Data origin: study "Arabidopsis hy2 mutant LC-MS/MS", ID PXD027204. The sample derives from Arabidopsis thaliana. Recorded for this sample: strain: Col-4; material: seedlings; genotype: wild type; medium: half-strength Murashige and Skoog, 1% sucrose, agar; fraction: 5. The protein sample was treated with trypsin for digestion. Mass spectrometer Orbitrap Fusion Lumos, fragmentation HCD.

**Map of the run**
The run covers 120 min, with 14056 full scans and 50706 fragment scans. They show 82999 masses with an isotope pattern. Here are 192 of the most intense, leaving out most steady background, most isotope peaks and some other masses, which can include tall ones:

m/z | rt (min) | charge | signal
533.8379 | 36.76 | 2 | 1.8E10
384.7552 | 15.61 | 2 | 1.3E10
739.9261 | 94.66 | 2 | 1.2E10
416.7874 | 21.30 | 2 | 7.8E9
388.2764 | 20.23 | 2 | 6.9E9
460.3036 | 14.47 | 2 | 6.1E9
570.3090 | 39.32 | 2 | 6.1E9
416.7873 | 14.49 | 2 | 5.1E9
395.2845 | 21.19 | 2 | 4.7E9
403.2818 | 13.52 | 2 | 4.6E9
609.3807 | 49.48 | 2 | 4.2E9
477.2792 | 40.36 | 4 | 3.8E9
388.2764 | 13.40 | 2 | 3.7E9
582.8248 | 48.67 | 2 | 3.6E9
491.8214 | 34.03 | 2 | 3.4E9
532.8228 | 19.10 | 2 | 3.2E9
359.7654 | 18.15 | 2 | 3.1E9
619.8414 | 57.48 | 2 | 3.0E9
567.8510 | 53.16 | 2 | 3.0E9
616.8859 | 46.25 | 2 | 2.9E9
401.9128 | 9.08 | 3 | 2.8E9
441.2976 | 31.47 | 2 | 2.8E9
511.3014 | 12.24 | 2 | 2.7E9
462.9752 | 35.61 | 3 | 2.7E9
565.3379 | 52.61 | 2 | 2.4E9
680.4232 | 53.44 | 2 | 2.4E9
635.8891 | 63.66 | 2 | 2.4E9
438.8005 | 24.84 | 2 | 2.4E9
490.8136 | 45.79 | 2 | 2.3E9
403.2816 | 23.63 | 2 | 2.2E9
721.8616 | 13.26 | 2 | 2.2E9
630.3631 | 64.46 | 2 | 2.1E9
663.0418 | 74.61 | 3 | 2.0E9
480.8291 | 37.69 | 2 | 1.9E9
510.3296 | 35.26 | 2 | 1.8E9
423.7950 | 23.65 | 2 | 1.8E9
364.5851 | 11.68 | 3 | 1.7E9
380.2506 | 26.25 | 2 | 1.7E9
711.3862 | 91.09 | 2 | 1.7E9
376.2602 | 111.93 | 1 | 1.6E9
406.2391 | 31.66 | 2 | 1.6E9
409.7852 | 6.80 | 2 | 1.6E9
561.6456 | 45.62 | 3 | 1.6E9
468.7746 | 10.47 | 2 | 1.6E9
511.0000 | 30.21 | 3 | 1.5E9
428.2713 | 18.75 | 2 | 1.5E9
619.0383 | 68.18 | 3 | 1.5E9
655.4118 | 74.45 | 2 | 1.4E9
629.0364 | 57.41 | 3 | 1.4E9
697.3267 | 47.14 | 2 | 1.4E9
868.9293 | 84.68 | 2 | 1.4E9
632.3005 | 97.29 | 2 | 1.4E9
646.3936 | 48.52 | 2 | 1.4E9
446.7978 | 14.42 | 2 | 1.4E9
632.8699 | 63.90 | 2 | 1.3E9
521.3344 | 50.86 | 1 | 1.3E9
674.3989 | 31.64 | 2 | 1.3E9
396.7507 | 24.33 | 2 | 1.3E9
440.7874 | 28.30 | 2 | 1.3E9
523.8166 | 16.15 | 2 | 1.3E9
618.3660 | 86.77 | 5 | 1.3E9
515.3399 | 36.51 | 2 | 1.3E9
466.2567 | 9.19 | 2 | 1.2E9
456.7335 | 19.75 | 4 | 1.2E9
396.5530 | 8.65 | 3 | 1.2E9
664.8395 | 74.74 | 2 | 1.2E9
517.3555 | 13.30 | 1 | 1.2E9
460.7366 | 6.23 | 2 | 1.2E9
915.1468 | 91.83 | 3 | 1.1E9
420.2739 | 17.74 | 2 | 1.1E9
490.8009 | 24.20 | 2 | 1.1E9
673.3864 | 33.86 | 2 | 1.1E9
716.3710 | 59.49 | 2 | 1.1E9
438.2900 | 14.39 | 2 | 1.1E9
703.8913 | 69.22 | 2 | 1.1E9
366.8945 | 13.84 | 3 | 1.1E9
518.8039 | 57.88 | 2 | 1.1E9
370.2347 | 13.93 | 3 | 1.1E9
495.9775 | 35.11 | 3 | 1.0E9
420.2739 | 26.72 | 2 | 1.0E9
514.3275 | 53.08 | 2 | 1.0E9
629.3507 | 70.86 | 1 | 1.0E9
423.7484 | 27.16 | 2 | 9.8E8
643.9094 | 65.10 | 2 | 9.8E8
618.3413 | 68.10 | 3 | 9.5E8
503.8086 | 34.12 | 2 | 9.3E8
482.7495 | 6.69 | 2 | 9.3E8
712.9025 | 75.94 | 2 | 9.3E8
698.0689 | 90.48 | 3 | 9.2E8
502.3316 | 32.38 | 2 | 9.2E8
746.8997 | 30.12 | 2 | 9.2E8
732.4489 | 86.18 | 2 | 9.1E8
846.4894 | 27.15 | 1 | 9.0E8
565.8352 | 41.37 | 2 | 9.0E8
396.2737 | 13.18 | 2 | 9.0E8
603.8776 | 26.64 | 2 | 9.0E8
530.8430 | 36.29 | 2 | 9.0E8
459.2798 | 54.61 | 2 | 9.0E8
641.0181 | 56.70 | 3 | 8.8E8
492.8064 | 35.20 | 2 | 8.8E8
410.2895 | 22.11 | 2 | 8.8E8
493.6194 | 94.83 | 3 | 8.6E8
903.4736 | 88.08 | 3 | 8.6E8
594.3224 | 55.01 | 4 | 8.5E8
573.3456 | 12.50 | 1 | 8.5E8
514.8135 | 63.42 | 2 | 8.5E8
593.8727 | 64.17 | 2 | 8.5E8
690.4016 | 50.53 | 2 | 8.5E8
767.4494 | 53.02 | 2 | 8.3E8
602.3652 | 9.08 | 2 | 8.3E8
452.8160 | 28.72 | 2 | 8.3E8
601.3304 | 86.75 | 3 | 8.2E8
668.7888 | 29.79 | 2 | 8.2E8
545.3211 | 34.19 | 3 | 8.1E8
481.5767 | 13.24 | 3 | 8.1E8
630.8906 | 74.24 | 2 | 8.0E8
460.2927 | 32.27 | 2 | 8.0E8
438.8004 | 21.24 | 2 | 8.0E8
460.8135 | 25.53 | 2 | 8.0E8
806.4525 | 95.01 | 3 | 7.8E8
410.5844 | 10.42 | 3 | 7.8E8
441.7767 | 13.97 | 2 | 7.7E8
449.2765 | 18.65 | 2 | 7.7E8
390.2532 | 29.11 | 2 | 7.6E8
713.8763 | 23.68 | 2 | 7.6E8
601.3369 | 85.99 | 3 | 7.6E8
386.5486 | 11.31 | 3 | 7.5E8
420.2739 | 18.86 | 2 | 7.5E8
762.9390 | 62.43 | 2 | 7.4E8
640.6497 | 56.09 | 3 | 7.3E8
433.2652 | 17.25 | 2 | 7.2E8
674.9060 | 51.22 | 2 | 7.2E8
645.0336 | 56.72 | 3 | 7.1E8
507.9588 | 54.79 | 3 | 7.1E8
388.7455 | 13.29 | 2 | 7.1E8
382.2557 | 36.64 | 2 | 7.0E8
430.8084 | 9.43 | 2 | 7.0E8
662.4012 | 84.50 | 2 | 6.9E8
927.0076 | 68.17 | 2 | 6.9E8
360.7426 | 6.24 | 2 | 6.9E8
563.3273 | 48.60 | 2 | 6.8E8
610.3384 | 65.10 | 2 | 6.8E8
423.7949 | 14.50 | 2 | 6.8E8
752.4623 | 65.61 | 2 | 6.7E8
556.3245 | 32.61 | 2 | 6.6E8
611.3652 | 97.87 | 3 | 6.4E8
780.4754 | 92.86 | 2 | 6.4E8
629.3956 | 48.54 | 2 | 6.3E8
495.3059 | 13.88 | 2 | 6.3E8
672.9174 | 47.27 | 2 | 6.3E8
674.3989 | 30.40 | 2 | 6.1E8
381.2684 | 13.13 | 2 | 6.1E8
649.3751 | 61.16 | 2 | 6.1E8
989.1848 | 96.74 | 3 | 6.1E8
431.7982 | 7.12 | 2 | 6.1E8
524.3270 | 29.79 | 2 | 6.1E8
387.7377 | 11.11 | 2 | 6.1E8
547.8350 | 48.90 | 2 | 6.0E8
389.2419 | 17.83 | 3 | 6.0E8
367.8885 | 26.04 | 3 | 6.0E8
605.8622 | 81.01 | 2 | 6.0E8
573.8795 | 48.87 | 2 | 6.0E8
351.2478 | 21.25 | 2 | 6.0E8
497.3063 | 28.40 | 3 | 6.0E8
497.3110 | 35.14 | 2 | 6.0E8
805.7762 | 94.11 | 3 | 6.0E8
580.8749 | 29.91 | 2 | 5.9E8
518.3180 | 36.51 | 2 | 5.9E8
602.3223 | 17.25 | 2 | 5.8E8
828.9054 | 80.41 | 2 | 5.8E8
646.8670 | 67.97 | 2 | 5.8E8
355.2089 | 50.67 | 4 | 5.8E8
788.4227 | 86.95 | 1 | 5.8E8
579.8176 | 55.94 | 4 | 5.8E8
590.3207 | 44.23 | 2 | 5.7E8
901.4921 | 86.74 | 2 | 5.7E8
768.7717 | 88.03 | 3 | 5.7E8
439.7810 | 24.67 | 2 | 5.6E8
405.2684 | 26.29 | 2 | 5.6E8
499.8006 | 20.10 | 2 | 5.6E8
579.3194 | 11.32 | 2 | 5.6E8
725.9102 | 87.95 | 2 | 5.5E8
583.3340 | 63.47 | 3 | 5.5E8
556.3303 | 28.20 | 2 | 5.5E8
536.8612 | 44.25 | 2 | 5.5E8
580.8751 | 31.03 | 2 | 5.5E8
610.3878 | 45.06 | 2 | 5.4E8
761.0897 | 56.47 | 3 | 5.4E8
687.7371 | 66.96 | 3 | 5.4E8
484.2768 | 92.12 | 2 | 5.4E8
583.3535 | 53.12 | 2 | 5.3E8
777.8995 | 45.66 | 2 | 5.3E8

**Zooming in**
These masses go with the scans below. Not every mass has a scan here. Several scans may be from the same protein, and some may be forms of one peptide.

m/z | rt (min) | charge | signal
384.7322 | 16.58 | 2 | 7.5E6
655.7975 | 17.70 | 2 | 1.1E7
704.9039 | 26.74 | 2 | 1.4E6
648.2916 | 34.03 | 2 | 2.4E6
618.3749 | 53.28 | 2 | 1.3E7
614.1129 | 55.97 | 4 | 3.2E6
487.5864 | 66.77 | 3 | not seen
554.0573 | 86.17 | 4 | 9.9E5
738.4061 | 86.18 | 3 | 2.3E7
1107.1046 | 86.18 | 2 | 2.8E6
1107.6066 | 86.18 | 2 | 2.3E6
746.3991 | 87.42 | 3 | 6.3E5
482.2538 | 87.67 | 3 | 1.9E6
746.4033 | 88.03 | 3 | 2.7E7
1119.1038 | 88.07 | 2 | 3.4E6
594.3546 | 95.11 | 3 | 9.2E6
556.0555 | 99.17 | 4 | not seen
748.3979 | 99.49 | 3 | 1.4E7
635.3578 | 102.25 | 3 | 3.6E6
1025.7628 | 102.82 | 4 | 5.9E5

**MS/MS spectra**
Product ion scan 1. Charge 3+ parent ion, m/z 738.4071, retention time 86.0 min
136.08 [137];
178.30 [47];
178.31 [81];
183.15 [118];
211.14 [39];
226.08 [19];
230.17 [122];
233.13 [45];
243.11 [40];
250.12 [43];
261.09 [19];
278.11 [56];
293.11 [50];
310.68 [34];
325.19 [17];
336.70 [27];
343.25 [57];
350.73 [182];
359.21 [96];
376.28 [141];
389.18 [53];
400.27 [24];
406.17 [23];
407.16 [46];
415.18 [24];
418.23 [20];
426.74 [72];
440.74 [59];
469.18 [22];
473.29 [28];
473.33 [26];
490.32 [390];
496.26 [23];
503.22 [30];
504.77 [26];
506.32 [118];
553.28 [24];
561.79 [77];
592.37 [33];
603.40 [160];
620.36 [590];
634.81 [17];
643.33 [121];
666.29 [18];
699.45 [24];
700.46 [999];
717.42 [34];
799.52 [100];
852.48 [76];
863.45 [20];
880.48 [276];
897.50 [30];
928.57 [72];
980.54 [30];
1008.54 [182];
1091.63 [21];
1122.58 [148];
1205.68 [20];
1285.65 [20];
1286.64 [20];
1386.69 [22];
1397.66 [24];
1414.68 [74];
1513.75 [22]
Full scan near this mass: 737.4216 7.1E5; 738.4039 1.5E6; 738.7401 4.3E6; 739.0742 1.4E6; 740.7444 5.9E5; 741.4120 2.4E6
Putative peptide: (tmt)-LYNPYQNYEVPINK(tmt)
Confidence: near certain
Annotated peaks:
136.08,imm. Y
183.15,internal-PI-CO
211.14,internal-PI
230.17,tag ion
243.11,internal-QN
250.12,internal-YN-CO
278.11,internal-YN
293.11,internal-YE
325.19,internal-PIN
343.25,b(1)
350.73,y(4)++
376.28,y(1)
389.18,internal-PYQ
400.27,y(5)++
406.17,internal-YQN
407.16,internal-NYE
473.29,y(2)-NH3
490.32,y(2)
503.22,internal-NPYQ
506.32,b(2)
592.37,a(3)
603.40,y(3)
620.36,b(3)
666.29,internal-PYQNY
700.46,y(4)
717.42,b(4)
799.52,y(5)
852.48,a(5)
863.45,b(5)-NH3
880.48,b(5)
928.57,y(6)
980.54,a(6)
1008.54,b(6)
1091.63,y(7)
1122.58,b(7)
1205.68,y(8)
1285.65,b(8)
1286.64,b(8) 13C
1386.69,a(9)
1397.66,b(9)-NH3
1414.68,b(9)
1513.75,b(10)

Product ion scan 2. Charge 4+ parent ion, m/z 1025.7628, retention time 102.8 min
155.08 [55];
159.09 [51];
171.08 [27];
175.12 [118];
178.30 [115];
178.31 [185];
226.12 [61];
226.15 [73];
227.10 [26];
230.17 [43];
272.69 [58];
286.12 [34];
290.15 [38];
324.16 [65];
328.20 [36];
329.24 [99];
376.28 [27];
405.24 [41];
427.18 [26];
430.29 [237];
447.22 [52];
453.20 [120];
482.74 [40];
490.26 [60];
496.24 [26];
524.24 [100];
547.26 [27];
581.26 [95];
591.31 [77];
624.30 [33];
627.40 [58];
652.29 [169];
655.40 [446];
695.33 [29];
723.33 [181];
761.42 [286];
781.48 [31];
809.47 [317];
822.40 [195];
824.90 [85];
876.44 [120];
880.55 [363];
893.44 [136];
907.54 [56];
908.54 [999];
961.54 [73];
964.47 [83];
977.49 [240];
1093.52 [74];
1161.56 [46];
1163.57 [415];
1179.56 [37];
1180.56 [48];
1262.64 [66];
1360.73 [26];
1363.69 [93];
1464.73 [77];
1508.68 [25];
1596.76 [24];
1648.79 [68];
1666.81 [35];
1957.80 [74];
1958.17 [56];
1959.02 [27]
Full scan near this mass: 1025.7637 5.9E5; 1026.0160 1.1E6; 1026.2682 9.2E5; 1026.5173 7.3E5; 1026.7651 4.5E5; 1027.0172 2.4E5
Putative peptide: none found

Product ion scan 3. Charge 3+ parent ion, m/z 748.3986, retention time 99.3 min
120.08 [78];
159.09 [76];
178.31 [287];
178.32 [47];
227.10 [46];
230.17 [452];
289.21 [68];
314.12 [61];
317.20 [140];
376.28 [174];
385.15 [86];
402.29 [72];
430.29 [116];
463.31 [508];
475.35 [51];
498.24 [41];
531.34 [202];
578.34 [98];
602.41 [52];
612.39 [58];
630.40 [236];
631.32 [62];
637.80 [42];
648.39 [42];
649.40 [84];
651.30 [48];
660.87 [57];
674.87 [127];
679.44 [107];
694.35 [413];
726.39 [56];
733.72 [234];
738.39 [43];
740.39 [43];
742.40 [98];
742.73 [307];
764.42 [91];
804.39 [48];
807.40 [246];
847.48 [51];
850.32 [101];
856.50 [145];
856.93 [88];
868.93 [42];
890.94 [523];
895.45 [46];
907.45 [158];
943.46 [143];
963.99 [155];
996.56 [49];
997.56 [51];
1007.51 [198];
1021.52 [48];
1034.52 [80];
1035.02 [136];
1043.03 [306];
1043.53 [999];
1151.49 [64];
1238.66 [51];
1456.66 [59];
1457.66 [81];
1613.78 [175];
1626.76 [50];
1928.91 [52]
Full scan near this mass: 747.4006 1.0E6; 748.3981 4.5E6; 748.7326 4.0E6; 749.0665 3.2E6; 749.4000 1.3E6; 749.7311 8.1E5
Putative peptide: no reliable match

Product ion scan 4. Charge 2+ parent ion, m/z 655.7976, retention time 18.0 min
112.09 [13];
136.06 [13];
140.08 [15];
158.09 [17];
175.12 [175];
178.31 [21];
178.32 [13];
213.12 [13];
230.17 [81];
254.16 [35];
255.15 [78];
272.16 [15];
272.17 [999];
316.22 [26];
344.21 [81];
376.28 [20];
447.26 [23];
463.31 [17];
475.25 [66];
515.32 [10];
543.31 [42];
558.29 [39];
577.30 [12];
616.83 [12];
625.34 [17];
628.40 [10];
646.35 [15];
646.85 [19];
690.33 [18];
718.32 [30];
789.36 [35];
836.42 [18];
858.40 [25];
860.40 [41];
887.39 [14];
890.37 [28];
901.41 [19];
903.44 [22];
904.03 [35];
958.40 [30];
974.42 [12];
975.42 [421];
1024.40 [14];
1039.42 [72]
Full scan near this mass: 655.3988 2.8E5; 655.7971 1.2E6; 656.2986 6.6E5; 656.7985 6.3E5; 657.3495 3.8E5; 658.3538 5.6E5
Putative peptide: (tmt)-NMM(ox)C(cam)AADPR
Confidence: near certain
Annotated peaks:
112.09,imm. R-NH3
158.09,y(1)-NH3
175.12,y(1)
230.17,tag ion
254.16,y(2)-H2O
255.15,y(2)-NH3
272.17,y(2)
316.22,a(1)
344.21,b(1)
447.26,a(2)
475.25,b(2)
558.29,b(3)-CH4SO
718.32,b(4)-CH4SO
789.36,b(5)-CH4SO
860.40,b(6)-CH4SO
975.42,b(7)-CH4SO
1039.42,b(7)

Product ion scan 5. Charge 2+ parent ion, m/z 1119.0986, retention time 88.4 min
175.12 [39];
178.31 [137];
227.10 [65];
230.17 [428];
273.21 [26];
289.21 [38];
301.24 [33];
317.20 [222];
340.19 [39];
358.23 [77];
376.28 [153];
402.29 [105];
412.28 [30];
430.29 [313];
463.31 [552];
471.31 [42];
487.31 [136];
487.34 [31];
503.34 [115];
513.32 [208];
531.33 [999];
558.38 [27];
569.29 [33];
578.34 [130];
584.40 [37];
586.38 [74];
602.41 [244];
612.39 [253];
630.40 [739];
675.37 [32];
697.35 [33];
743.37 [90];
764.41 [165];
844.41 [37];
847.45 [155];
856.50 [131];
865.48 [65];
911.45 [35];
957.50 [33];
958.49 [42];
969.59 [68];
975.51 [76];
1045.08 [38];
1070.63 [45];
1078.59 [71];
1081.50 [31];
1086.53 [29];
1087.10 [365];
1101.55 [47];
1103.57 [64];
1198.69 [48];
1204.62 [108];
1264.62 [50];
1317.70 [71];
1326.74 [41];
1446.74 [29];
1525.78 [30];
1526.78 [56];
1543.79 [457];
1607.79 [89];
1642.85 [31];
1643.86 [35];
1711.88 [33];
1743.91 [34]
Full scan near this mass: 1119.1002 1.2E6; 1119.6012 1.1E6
Putative peptide: (tmt)-SLTVPELTQQM(ox)WDSK(tmt)
Confidence: near certain
Annotated peaks:
227.10,internal-PE
230.17,tag ion
289.21,a(1)
317.20,b(1)
340.19,internal-PEL
376.28,y(1)
402.29,a(2)
412.28,b(2)-H2O
430.29,b(2)
463.31,y(2)
503.34,a(3)
513.32,b(3)-H2O
531.33,b(3)
569.29,internal-PELTQ
578.34,y(3)
602.41,a(4)
612.39,b(4)-H2O
630.40,b(4)
697.35,internal-PELTQQ
764.41,y(4)
847.45,y(5)-CH4SO
856.50,b(6)
911.45,y(5)
969.59,b(7)
975.51,y(6)-CH4SO
1070.63,b(8)
1087.10,precursor-CH4SO++
1103.57,y(7)-CH4SO
1198.69,b(9)
1204.62,y(8)-CH4SO
1317.70,y(9)-CH4SO
1326.74,b(10)
1446.74,y(10)-CH4SO
1543.79,y(11)-CH4SO
1607.79,y(11)
1642.85,b(12)-NH3
1643.86,b(12)-NH3 13C
1743.91,y(13)-CH4SO

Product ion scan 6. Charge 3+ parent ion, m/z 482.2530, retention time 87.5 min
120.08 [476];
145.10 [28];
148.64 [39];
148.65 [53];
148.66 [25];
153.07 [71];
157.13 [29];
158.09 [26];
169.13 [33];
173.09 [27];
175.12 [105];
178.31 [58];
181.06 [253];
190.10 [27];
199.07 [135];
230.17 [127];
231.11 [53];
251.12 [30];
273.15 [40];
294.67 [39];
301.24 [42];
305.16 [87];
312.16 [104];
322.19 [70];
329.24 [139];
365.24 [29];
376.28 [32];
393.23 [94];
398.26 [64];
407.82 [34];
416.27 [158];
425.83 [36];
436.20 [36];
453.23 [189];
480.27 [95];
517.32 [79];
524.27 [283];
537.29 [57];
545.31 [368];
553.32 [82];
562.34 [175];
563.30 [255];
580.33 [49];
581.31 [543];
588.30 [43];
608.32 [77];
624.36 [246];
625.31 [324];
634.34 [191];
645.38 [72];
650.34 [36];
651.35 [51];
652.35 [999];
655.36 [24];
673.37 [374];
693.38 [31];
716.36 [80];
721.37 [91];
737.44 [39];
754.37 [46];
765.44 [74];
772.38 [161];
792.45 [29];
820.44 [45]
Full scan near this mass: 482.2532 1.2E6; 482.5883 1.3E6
Putative peptide: (tmt)-VSEQFTAMFR
Confidence: near certain
Annotated peaks:
120.08,imm. F
158.09,y(1)-NH3
175.12,y(1)
230.17,tag ion
301.24,a(1)
305.16,y(2)-NH3
322.19,y(2)
329.24,b(1)
398.26,b(2)-H2O
416.27,b(2)
436.20,y(3)-NH3
453.23,y(3)
517.32,a(3)
524.27,y(4)
545.31,b(3)
625.31,y(5)
645.38,a(4)
655.36,b(4)-H2O
673.37,b(4)
754.37,y(6)-H2O
772.38,y(6)
792.45,a(5)
820.44,b(5)

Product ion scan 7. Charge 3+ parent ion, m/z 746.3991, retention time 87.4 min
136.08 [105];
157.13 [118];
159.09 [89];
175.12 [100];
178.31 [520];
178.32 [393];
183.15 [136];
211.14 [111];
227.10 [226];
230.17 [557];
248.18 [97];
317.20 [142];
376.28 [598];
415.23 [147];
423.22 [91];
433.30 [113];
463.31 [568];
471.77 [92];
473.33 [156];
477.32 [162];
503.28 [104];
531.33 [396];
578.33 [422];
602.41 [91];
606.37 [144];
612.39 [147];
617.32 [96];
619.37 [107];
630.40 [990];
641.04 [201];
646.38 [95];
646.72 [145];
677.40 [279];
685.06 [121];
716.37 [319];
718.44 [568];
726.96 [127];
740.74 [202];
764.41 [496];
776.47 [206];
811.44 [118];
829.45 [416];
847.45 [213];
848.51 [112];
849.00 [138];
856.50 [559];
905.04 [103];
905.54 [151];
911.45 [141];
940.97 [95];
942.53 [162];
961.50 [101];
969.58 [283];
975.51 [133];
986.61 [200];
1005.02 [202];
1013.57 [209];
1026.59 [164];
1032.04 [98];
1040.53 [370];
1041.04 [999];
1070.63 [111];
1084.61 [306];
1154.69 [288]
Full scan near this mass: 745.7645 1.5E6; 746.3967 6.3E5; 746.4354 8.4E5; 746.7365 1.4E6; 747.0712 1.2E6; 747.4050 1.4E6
The same neutral mass as scan 5, at another charge. The peaks in common include that scan's b(6), b(7), b(8), y(1), y(2), y(3), y(4) and y(5).
Putative peptide: (tmt)-SLTVPELTQQM(ox)WDSK(tmt)
Confidence: near certain
Annotated peaks:
159.09,imm. W
230.17,tag ion
317.20,b(1)
376.28,y(1)
463.31,y(2)
531.33,b(3)
578.33,y(3)
602.41,a(4)
612.39,b(4)-H2O
630.40,b(4)
764.41,y(4)
847.45,y(5)-CH4SO
856.50,b(6)
911.45,y(5)
969.58,b(7)
975.51,y(6)-CH4SO
1070.63,b(8)

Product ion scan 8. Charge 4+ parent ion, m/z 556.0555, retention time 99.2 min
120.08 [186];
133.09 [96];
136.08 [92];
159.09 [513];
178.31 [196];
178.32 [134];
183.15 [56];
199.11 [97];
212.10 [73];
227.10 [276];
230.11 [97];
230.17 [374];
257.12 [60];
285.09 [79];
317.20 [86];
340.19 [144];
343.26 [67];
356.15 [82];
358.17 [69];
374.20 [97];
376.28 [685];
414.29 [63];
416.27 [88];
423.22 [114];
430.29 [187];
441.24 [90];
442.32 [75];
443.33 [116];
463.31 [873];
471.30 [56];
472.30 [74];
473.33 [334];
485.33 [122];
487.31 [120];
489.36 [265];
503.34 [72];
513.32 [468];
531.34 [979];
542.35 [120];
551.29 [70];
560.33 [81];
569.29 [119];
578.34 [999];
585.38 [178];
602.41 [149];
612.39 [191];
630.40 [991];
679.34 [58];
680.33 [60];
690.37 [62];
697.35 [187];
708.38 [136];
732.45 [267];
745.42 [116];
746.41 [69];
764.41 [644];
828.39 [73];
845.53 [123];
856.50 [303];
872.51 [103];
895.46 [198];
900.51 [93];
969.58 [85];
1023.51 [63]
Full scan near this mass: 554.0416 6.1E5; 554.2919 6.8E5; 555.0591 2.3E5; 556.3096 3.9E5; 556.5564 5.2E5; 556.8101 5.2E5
Compared with scan 7, the neutral mass is about 15.98 Da lighter. The peaks in common include scan 7's b(3), b(4), b(6), b(7), y(1), y(2), y(3) and y(4). Moved by the same mass: that scan's y(5) to 895.46.
Putative peptide: (tmt)-SLTVPELTQQMWDSK(tmt)
Confidence: near certain
Annotated peaks:
159.09,imm. W
199.11,internal-PE-CO
212.10,internal-TQ-H2O
227.10,internal-PE
230.11,internal-TQ
230.17,tag ion
257.12,internal-QQ
317.20,b(1)
340.19,internal-PEL
358.17,internal-TQQ
374.20,y(4)-NH3++
376.28,y(1)
430.29,b(2)
441.24,internal-PELT
463.31,y(2)
503.34,a(3)
513.32,b(3)-H2O
531.34,b(3)
560.33,y(3)-H2O
569.29,internal-PELTQ
578.34,y(3)
602.41,a(4)
612.39,b(4)-H2O
630.40,b(4)
697.35,internal-PELTQQ
746.41,y(4)-H2O
764.41,y(4)
856.50,b(6)
895.46,y(5)
969.58,b(7)
1023.51,y(6)

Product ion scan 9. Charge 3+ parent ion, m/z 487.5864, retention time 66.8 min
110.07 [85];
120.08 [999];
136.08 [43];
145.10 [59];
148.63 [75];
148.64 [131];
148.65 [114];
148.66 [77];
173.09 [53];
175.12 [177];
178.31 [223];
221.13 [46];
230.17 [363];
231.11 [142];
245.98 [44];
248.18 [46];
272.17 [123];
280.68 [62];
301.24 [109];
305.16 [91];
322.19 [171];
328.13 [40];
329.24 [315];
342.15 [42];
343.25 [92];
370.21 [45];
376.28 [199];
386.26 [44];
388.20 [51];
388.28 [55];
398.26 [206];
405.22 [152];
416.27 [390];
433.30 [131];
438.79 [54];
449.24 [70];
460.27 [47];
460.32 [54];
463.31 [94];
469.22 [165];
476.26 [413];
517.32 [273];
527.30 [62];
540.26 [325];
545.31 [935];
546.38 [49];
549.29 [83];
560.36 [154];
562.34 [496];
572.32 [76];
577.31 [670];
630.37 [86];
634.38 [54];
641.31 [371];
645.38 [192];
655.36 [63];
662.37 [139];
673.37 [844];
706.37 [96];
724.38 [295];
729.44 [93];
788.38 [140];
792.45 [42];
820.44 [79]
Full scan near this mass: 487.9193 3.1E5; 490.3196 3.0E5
Relative to scan 6, this peptide measures about 16.00 Da heavier. The peaks in common include that scan's b(1), b(2), b(3), b(4), b(5), y(1) and y(2). Shifted by that mass: that scan's y(3) to 469.22, y(4) to 540.26, y(5) to 641.31, y(6) to 788.38.
Putative peptide: (tmt)-VSEQFTAM(ox)FR
Confidence: near certain
Annotated peaks:
120.08,imm. F
145.10,internal-TA-CO
173.09,internal-TA
175.12,y(1)
230.17,tag ion
301.24,a(1)
305.16,y(2)-NH3
322.19,y(2)
329.24,b(1)
388.28,a(2)
398.26,b(2)-H2O
405.22,y(3)-CH4SO
416.27,b(2)
469.22,y(3)
476.26,y(4)-CH4SO
517.32,a(3)
527.30,b(3)-H2O
540.26,y(4)
545.31,b(3)
577.31,y(5)-CH4SO
641.31,y(5)
645.38,a(4)
655.36,b(4)-H2O
673.37,b(4)
724.38,y(6)-CH4SO
788.38,y(6)
792.45,a(5)
820.44,b(5)

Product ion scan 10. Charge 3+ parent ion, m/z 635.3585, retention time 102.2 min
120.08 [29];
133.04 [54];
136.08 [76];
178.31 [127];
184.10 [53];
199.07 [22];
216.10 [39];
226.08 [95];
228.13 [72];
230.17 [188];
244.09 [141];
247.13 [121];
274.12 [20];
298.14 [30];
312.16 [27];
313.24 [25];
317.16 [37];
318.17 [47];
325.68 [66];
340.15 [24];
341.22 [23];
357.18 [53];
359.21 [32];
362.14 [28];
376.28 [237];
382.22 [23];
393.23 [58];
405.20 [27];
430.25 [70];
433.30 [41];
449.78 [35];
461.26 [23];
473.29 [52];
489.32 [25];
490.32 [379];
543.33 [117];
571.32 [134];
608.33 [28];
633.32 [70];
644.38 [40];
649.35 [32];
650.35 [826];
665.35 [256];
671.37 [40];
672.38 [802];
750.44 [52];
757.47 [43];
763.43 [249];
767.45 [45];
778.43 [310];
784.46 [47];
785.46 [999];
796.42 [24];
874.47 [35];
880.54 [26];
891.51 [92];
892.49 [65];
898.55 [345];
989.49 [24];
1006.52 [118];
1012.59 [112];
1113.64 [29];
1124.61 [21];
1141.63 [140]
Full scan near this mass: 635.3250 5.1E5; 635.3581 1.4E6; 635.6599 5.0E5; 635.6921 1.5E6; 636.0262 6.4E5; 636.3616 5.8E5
Putative peptide: (tmt)-EALELLNELC(cam)NK(tmt)
Confidence: near certain
Annotated peaks:
133.04,imm. C(cam)
216.10,internal-NE-CO
226.08,internal-NE-H2O
228.13,internal-LN
230.17,tag ion
244.09,internal-NE
274.12,internal-LC(cam)
317.16,y(3)-NH3++
325.68,y(3)++
341.22,internal-LLN
357.18,internal-LNE
359.21,b(1)
376.28,y(1)
382.22,y(4)++
430.25,b(2)
473.29,y(2)-NH3
490.32,y(2)
543.33,b(3)
633.32,y(3)-NH3
644.38,a(4)
650.35,y(3)
672.38,b(4)
757.47,a(5)
763.43,y(4)
767.45,b(5)-H2O
785.46,b(5)
874.47,y(5)-H2O
880.54,b(6)-H2O
898.55,b(6)
989.49,y(6)-NH3
1006.52,y(6)
1012.59,b(7)
1113.64,a(8)
1124.61,b(8)-NH3
1141.63,b(8)

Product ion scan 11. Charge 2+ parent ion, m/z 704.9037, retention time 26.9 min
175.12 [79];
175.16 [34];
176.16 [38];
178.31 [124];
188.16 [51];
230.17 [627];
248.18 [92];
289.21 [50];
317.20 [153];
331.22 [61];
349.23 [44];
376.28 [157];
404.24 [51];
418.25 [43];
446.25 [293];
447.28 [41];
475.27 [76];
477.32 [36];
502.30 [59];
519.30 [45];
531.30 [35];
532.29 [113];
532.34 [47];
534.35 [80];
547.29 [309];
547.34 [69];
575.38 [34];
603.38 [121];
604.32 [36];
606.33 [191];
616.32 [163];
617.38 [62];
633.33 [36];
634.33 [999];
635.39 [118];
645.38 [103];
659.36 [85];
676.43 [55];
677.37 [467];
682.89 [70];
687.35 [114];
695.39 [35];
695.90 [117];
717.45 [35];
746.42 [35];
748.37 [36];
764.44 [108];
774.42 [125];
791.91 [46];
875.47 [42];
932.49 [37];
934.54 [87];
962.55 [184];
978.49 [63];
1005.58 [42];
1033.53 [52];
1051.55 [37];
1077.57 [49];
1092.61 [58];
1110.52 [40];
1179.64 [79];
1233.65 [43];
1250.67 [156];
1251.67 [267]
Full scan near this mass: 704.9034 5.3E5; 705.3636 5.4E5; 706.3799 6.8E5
Putative peptide: (tmt)-SSAGIETGTK(tmt)
Confidence: very likely
Annotated peaks:
230.17,tag ion
289.21,a(1)
317.20,b(1)
376.28,y(1)
404.24,b(2)
447.28,a(3)
475.27,b(3)
477.32,y(2)
532.29,b(4)
534.35,y(3)
617.38,y(4)-H2O
635.39,y(4)
645.38,b(5)
695.90,precursor-H2O++
746.42,y(5)-H2O
764.44,y(5)
774.42,b(6)
875.47,b(7)
932.49,b(8)
934.54,y(7)
1005.58,y(8)
1033.53,b(9)
1092.61,y(9)
Further peaks fit a co-eluting peptide: (tmt)-TDGSTGIGNK(tmt)/2 at m/z 704.40, with b(2) 446.25, y(3) 547.34, y(5) 717.45, b(6) 748.37, y(8) 962.55, y(9) 1077.57

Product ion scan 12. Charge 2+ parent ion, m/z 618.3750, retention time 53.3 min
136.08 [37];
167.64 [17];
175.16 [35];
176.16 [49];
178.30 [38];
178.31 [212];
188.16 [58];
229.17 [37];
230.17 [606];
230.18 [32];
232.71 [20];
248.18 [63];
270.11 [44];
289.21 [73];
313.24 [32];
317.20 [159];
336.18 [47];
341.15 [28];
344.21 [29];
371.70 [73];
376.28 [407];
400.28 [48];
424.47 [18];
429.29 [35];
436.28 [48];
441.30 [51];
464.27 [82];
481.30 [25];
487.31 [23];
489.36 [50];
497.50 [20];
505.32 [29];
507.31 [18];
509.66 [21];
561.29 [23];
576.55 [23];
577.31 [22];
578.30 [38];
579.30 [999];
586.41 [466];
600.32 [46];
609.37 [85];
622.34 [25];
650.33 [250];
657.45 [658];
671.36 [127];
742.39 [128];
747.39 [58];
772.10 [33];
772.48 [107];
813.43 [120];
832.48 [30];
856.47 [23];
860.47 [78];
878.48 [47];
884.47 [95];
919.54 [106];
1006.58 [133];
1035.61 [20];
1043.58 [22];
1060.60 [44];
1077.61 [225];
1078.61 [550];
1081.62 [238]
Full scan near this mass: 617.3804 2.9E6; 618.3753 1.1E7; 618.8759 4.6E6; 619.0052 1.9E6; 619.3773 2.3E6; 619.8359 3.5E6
Putative peptide: (tmt)-SFDAPIK(tmt)
Confidence: near certain
Annotated peaks:
230.17,tag ion
289.21,a(1)
317.20,b(1)
376.28,y(1)
436.28,a(2)
464.27,b(2)
489.36,y(2)
561.29,b(3)-H2O
579.30,b(3)
586.41,y(3)
609.37,precursor-H2O++
622.34,a(4)
650.33,b(4)
657.45,y(4)
747.39,b(5)
772.48,y(5)
832.48,a(6)
860.47,b(6)
919.54,y(6)

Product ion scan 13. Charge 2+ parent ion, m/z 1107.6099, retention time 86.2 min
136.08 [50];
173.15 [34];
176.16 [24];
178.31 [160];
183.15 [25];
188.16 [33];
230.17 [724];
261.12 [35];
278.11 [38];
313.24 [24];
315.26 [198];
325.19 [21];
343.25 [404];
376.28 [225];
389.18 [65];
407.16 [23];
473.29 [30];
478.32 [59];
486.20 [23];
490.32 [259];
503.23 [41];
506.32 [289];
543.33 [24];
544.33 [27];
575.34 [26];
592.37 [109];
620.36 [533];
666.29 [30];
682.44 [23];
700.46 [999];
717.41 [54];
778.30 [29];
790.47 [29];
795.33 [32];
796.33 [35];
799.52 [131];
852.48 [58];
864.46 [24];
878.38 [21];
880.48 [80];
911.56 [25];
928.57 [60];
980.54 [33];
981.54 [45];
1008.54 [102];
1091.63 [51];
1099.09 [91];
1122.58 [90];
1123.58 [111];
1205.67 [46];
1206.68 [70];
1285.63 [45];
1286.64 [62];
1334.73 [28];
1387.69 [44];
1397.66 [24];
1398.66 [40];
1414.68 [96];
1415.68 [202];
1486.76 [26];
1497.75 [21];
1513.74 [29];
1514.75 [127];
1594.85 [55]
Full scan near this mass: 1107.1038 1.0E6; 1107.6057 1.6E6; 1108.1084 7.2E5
Putative peptide: (tmt)-LYNPYQNYEVPINK(tmt) with an M+1 precursor
Confidence: near certain
Annotated peaks:
136.08,imm. Y
230.17,tag ion
261.12,internal-PY
278.11,internal-YN
315.26,a(1)
325.19,internal-PIN
343.25,b(1)
376.28,y(1)
389.18,internal-PYQ
407.16,internal-NYE
473.29,y(2)-NH3
478.32,a(2)
490.32,y(2)
503.23,internal-NPYQ
506.32,b(2)
592.37,a(3)
620.36,b(3)
666.29,internal-PYQNY
682.44,y(4)-H2O
700.46,y(4)
717.41,b(4)
795.33,internal-PYQNYE
796.33,internal-PYQNYE 13C
799.52,y(5)
852.48,a(5)
880.48,b(5)
928.57,y(6)
980.54,a(6)
981.54,a(6) 13C
1008.54,b(6)
1091.63,y(7)
1122.58,b(7)
1123.58,b(7) 13C
1205.67,y(8)
1206.68,y(8) 13C
1285.63,b(8)
1286.64,b(8) 13C
1397.66,b(9)-NH3
1398.66,b(9)-NH3 13C
1414.68,b(9)
1415.68,b(9) 13C
1513.74,b(10)
1514.75,b(10) 13C

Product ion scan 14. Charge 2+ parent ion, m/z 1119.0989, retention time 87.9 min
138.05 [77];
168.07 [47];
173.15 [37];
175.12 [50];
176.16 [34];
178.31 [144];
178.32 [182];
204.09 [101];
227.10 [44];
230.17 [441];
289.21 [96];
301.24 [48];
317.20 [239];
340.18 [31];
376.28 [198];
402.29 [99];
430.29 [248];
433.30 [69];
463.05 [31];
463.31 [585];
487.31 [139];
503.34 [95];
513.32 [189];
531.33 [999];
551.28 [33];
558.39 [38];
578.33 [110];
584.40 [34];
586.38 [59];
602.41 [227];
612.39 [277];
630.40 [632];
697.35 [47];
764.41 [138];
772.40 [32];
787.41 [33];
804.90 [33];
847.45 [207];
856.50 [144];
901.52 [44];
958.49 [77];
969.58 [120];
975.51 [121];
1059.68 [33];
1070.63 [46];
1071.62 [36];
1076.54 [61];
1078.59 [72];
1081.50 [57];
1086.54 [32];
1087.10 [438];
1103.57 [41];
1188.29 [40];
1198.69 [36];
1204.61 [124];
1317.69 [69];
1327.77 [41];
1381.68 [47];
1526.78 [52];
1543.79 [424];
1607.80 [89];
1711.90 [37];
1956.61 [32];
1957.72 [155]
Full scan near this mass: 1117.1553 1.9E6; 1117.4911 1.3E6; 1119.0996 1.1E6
The same precursor as scan 5. Shared peaks include scan 5's b(7), b(8), b(9), y(1), y(2), y(3), y(4) and y(11).
Putative peptide: (tmt)-SLTVPELTQQM(ox)WDSK(tmt)
Confidence: near certain
Annotated peaks:
227.10,internal-PE
230.17,tag ion
289.21,a(1)
317.20,b(1)
340.18,internal-PEL
376.28,y(1)
402.29,a(2)
430.29,b(2)
463.31,y(2)
503.34,a(3)
513.32,b(3)-H2O
531.33,b(3)
578.33,y(3)
602.41,a(4)
612.39,b(4)-H2O
630.40,b(4)
697.35,internal-PELTQQ
764.41,y(4)
847.45,y(5)-CH4SO
856.50,b(6)
969.58,b(7)
975.51,y(6)-CH4SO
1070.63,b(8)
1087.10,precursor-CH4SO++
1103.57,y(7)-CH4SO
1198.69,b(9)
1204.61,y(8)-CH4SO
1317.69,y(9)-CH4SO
1543.79,y(11)-CH4SO
1607.80,y(11)

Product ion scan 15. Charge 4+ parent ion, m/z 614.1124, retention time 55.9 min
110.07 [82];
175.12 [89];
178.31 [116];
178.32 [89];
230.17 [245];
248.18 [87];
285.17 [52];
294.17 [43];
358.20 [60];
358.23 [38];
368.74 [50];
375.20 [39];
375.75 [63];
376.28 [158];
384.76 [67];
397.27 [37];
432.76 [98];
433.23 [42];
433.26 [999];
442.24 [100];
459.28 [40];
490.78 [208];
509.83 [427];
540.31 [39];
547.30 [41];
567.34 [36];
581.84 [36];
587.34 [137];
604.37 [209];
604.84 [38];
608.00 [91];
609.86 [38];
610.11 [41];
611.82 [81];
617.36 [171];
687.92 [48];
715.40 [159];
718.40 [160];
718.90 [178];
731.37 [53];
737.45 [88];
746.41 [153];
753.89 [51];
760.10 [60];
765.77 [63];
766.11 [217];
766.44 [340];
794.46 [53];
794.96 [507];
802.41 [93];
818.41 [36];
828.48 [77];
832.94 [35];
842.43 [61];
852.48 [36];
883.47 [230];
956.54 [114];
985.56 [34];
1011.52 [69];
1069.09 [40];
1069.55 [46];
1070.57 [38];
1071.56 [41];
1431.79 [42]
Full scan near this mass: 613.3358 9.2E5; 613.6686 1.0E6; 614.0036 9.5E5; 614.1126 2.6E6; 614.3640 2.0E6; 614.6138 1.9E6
Putative peptide: (tmt)-K(tmt)YN(deam)DVQLDGK(tmt)PMK(tmt)
Confidence: near certain
Annotated peaks:
230.17,tag ion
375.75,b(2)++
376.28,y(1)
433.26,b(3)++
490.78,b(4)++
509.83,y(5)++
540.31,b(5)++
567.34,y(6)++
604.37,y(3)
609.86,precursor-NH3++++
610.11,precursor-NH3++++ 13C
617.36,b(10)+++
687.92,y(8)++
718.40,b(8)++
718.90,b(8)++ 13C
737.45,y(9)++
794.96,y(10)++
852.48,y(11)++

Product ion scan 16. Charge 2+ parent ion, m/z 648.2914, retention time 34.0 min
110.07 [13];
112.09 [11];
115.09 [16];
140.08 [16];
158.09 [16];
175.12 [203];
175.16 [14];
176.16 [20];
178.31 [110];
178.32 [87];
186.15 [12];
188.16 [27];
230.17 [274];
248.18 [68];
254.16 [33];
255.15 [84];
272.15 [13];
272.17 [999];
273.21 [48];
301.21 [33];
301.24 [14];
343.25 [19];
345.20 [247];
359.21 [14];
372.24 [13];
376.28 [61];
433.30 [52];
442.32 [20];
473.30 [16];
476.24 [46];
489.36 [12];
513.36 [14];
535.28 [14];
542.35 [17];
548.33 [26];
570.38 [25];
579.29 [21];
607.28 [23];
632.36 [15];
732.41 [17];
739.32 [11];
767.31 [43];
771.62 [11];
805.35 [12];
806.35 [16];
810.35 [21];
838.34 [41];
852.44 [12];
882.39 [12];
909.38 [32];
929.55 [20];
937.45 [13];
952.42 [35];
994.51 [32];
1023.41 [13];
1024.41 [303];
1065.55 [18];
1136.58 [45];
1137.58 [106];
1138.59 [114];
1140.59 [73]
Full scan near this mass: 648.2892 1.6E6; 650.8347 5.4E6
Relative to scan 4, this peptide measures about 15.01 Da lighter. The peaks in common include scan 4's y(1) and y(2). Moved by the same mass: that scan's b(7) to 1024.41.
Putative peptide: (tmt)-N(deam)MMC(cam)AADPR
Confidence: near certain
Annotated peaks:
112.09,imm. R-NH3
158.09,y(1)-NH3
175.12,y(1)
230.17,tag ion
254.16,y(2)-H2O
255.15,y(2)-NH3
272.17,y(2)
345.20,b(1)
476.24,b(2)
579.29,a(3)
607.28,b(3)
739.32,a(4)
767.31,b(4)
810.35,a(5)
838.34,b(5)
909.38,b(6)
1024.41,b(7)

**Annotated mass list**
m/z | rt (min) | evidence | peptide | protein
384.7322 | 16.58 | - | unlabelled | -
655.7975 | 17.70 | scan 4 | (tmt)-NMM(ox)C(cam)AADPR | TUBB3 (or a close relative)
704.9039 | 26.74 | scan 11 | (tmt)-SSAGIETGTK(tmt) | ALY1
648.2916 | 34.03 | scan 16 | (tmt)-N(deam)MMC(cam)AADPR | TUBB3 (or a close relative)
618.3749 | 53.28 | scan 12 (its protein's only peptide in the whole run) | (tmt)-SFDAPIK(tmt) | SPP (rests on one peptide)
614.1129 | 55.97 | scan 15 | (tmt)-K(tmt)YN(deam)DVQLDGK(tmt)PMK(tmt) | ALY1
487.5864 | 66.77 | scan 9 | (tmt)-VSEQFTAM(ox)FR | TUBB3 (or a close relative)
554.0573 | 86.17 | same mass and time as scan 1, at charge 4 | (tmt)-LYNPYQNYEVPINK(tmt) | TIM23-2
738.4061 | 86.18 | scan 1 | (tmt)-LYNPYQNYEVPINK(tmt) | TIM23-2
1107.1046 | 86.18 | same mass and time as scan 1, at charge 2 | (tmt)-LYNPYQNYEVPINK(tmt) | TIM23-2
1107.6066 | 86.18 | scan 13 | (tmt)-LYNPYQNYEVPINK(tmt) with an M+1 precursor | TIM23-2
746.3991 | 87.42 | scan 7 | (tmt)-SLTVPELTQQM(ox)WDSK(tmt) | TUBB3 (or a close relative)
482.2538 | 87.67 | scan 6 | (tmt)-VSEQFTAMFR | TUBB3 (or a close relative)
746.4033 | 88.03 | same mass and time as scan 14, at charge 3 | (tmt)-SLTVPELTQQM(ox)WDSK(tmt) | TUBB3 (or a close relative)
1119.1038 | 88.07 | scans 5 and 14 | (tmt)-SLTVPELTQQM(ox)WDSK(tmt) | TUBB3 (or a close relative)
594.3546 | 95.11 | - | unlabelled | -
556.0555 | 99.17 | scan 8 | (tmt)-SLTVPELTQQMWDSK(tmt) | TUBB3 (or a close relative)
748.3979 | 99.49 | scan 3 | unlabelled | -
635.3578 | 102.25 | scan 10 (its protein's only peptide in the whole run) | (tmt)-EALELLNELC(cam)NK(tmt) | At1g09900 (rests on one peptide)
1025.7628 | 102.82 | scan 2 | unlabelled | -

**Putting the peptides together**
- Scans 4, 5, 6, 7, 8, 9, 14 and 16: 3 peptides of Tubulin beta-3 chain (TUBB3, Q9ASR0). These scans cover residues 283-306 and 381-390 of its 450 residues. Each could also come from a close relative.
- Scans 11 and 15: 2 peptides of THO complex subunit 4A (ALY1, Q8L773). These scans cover residues 80-89 and 147-159 of its 244 residues.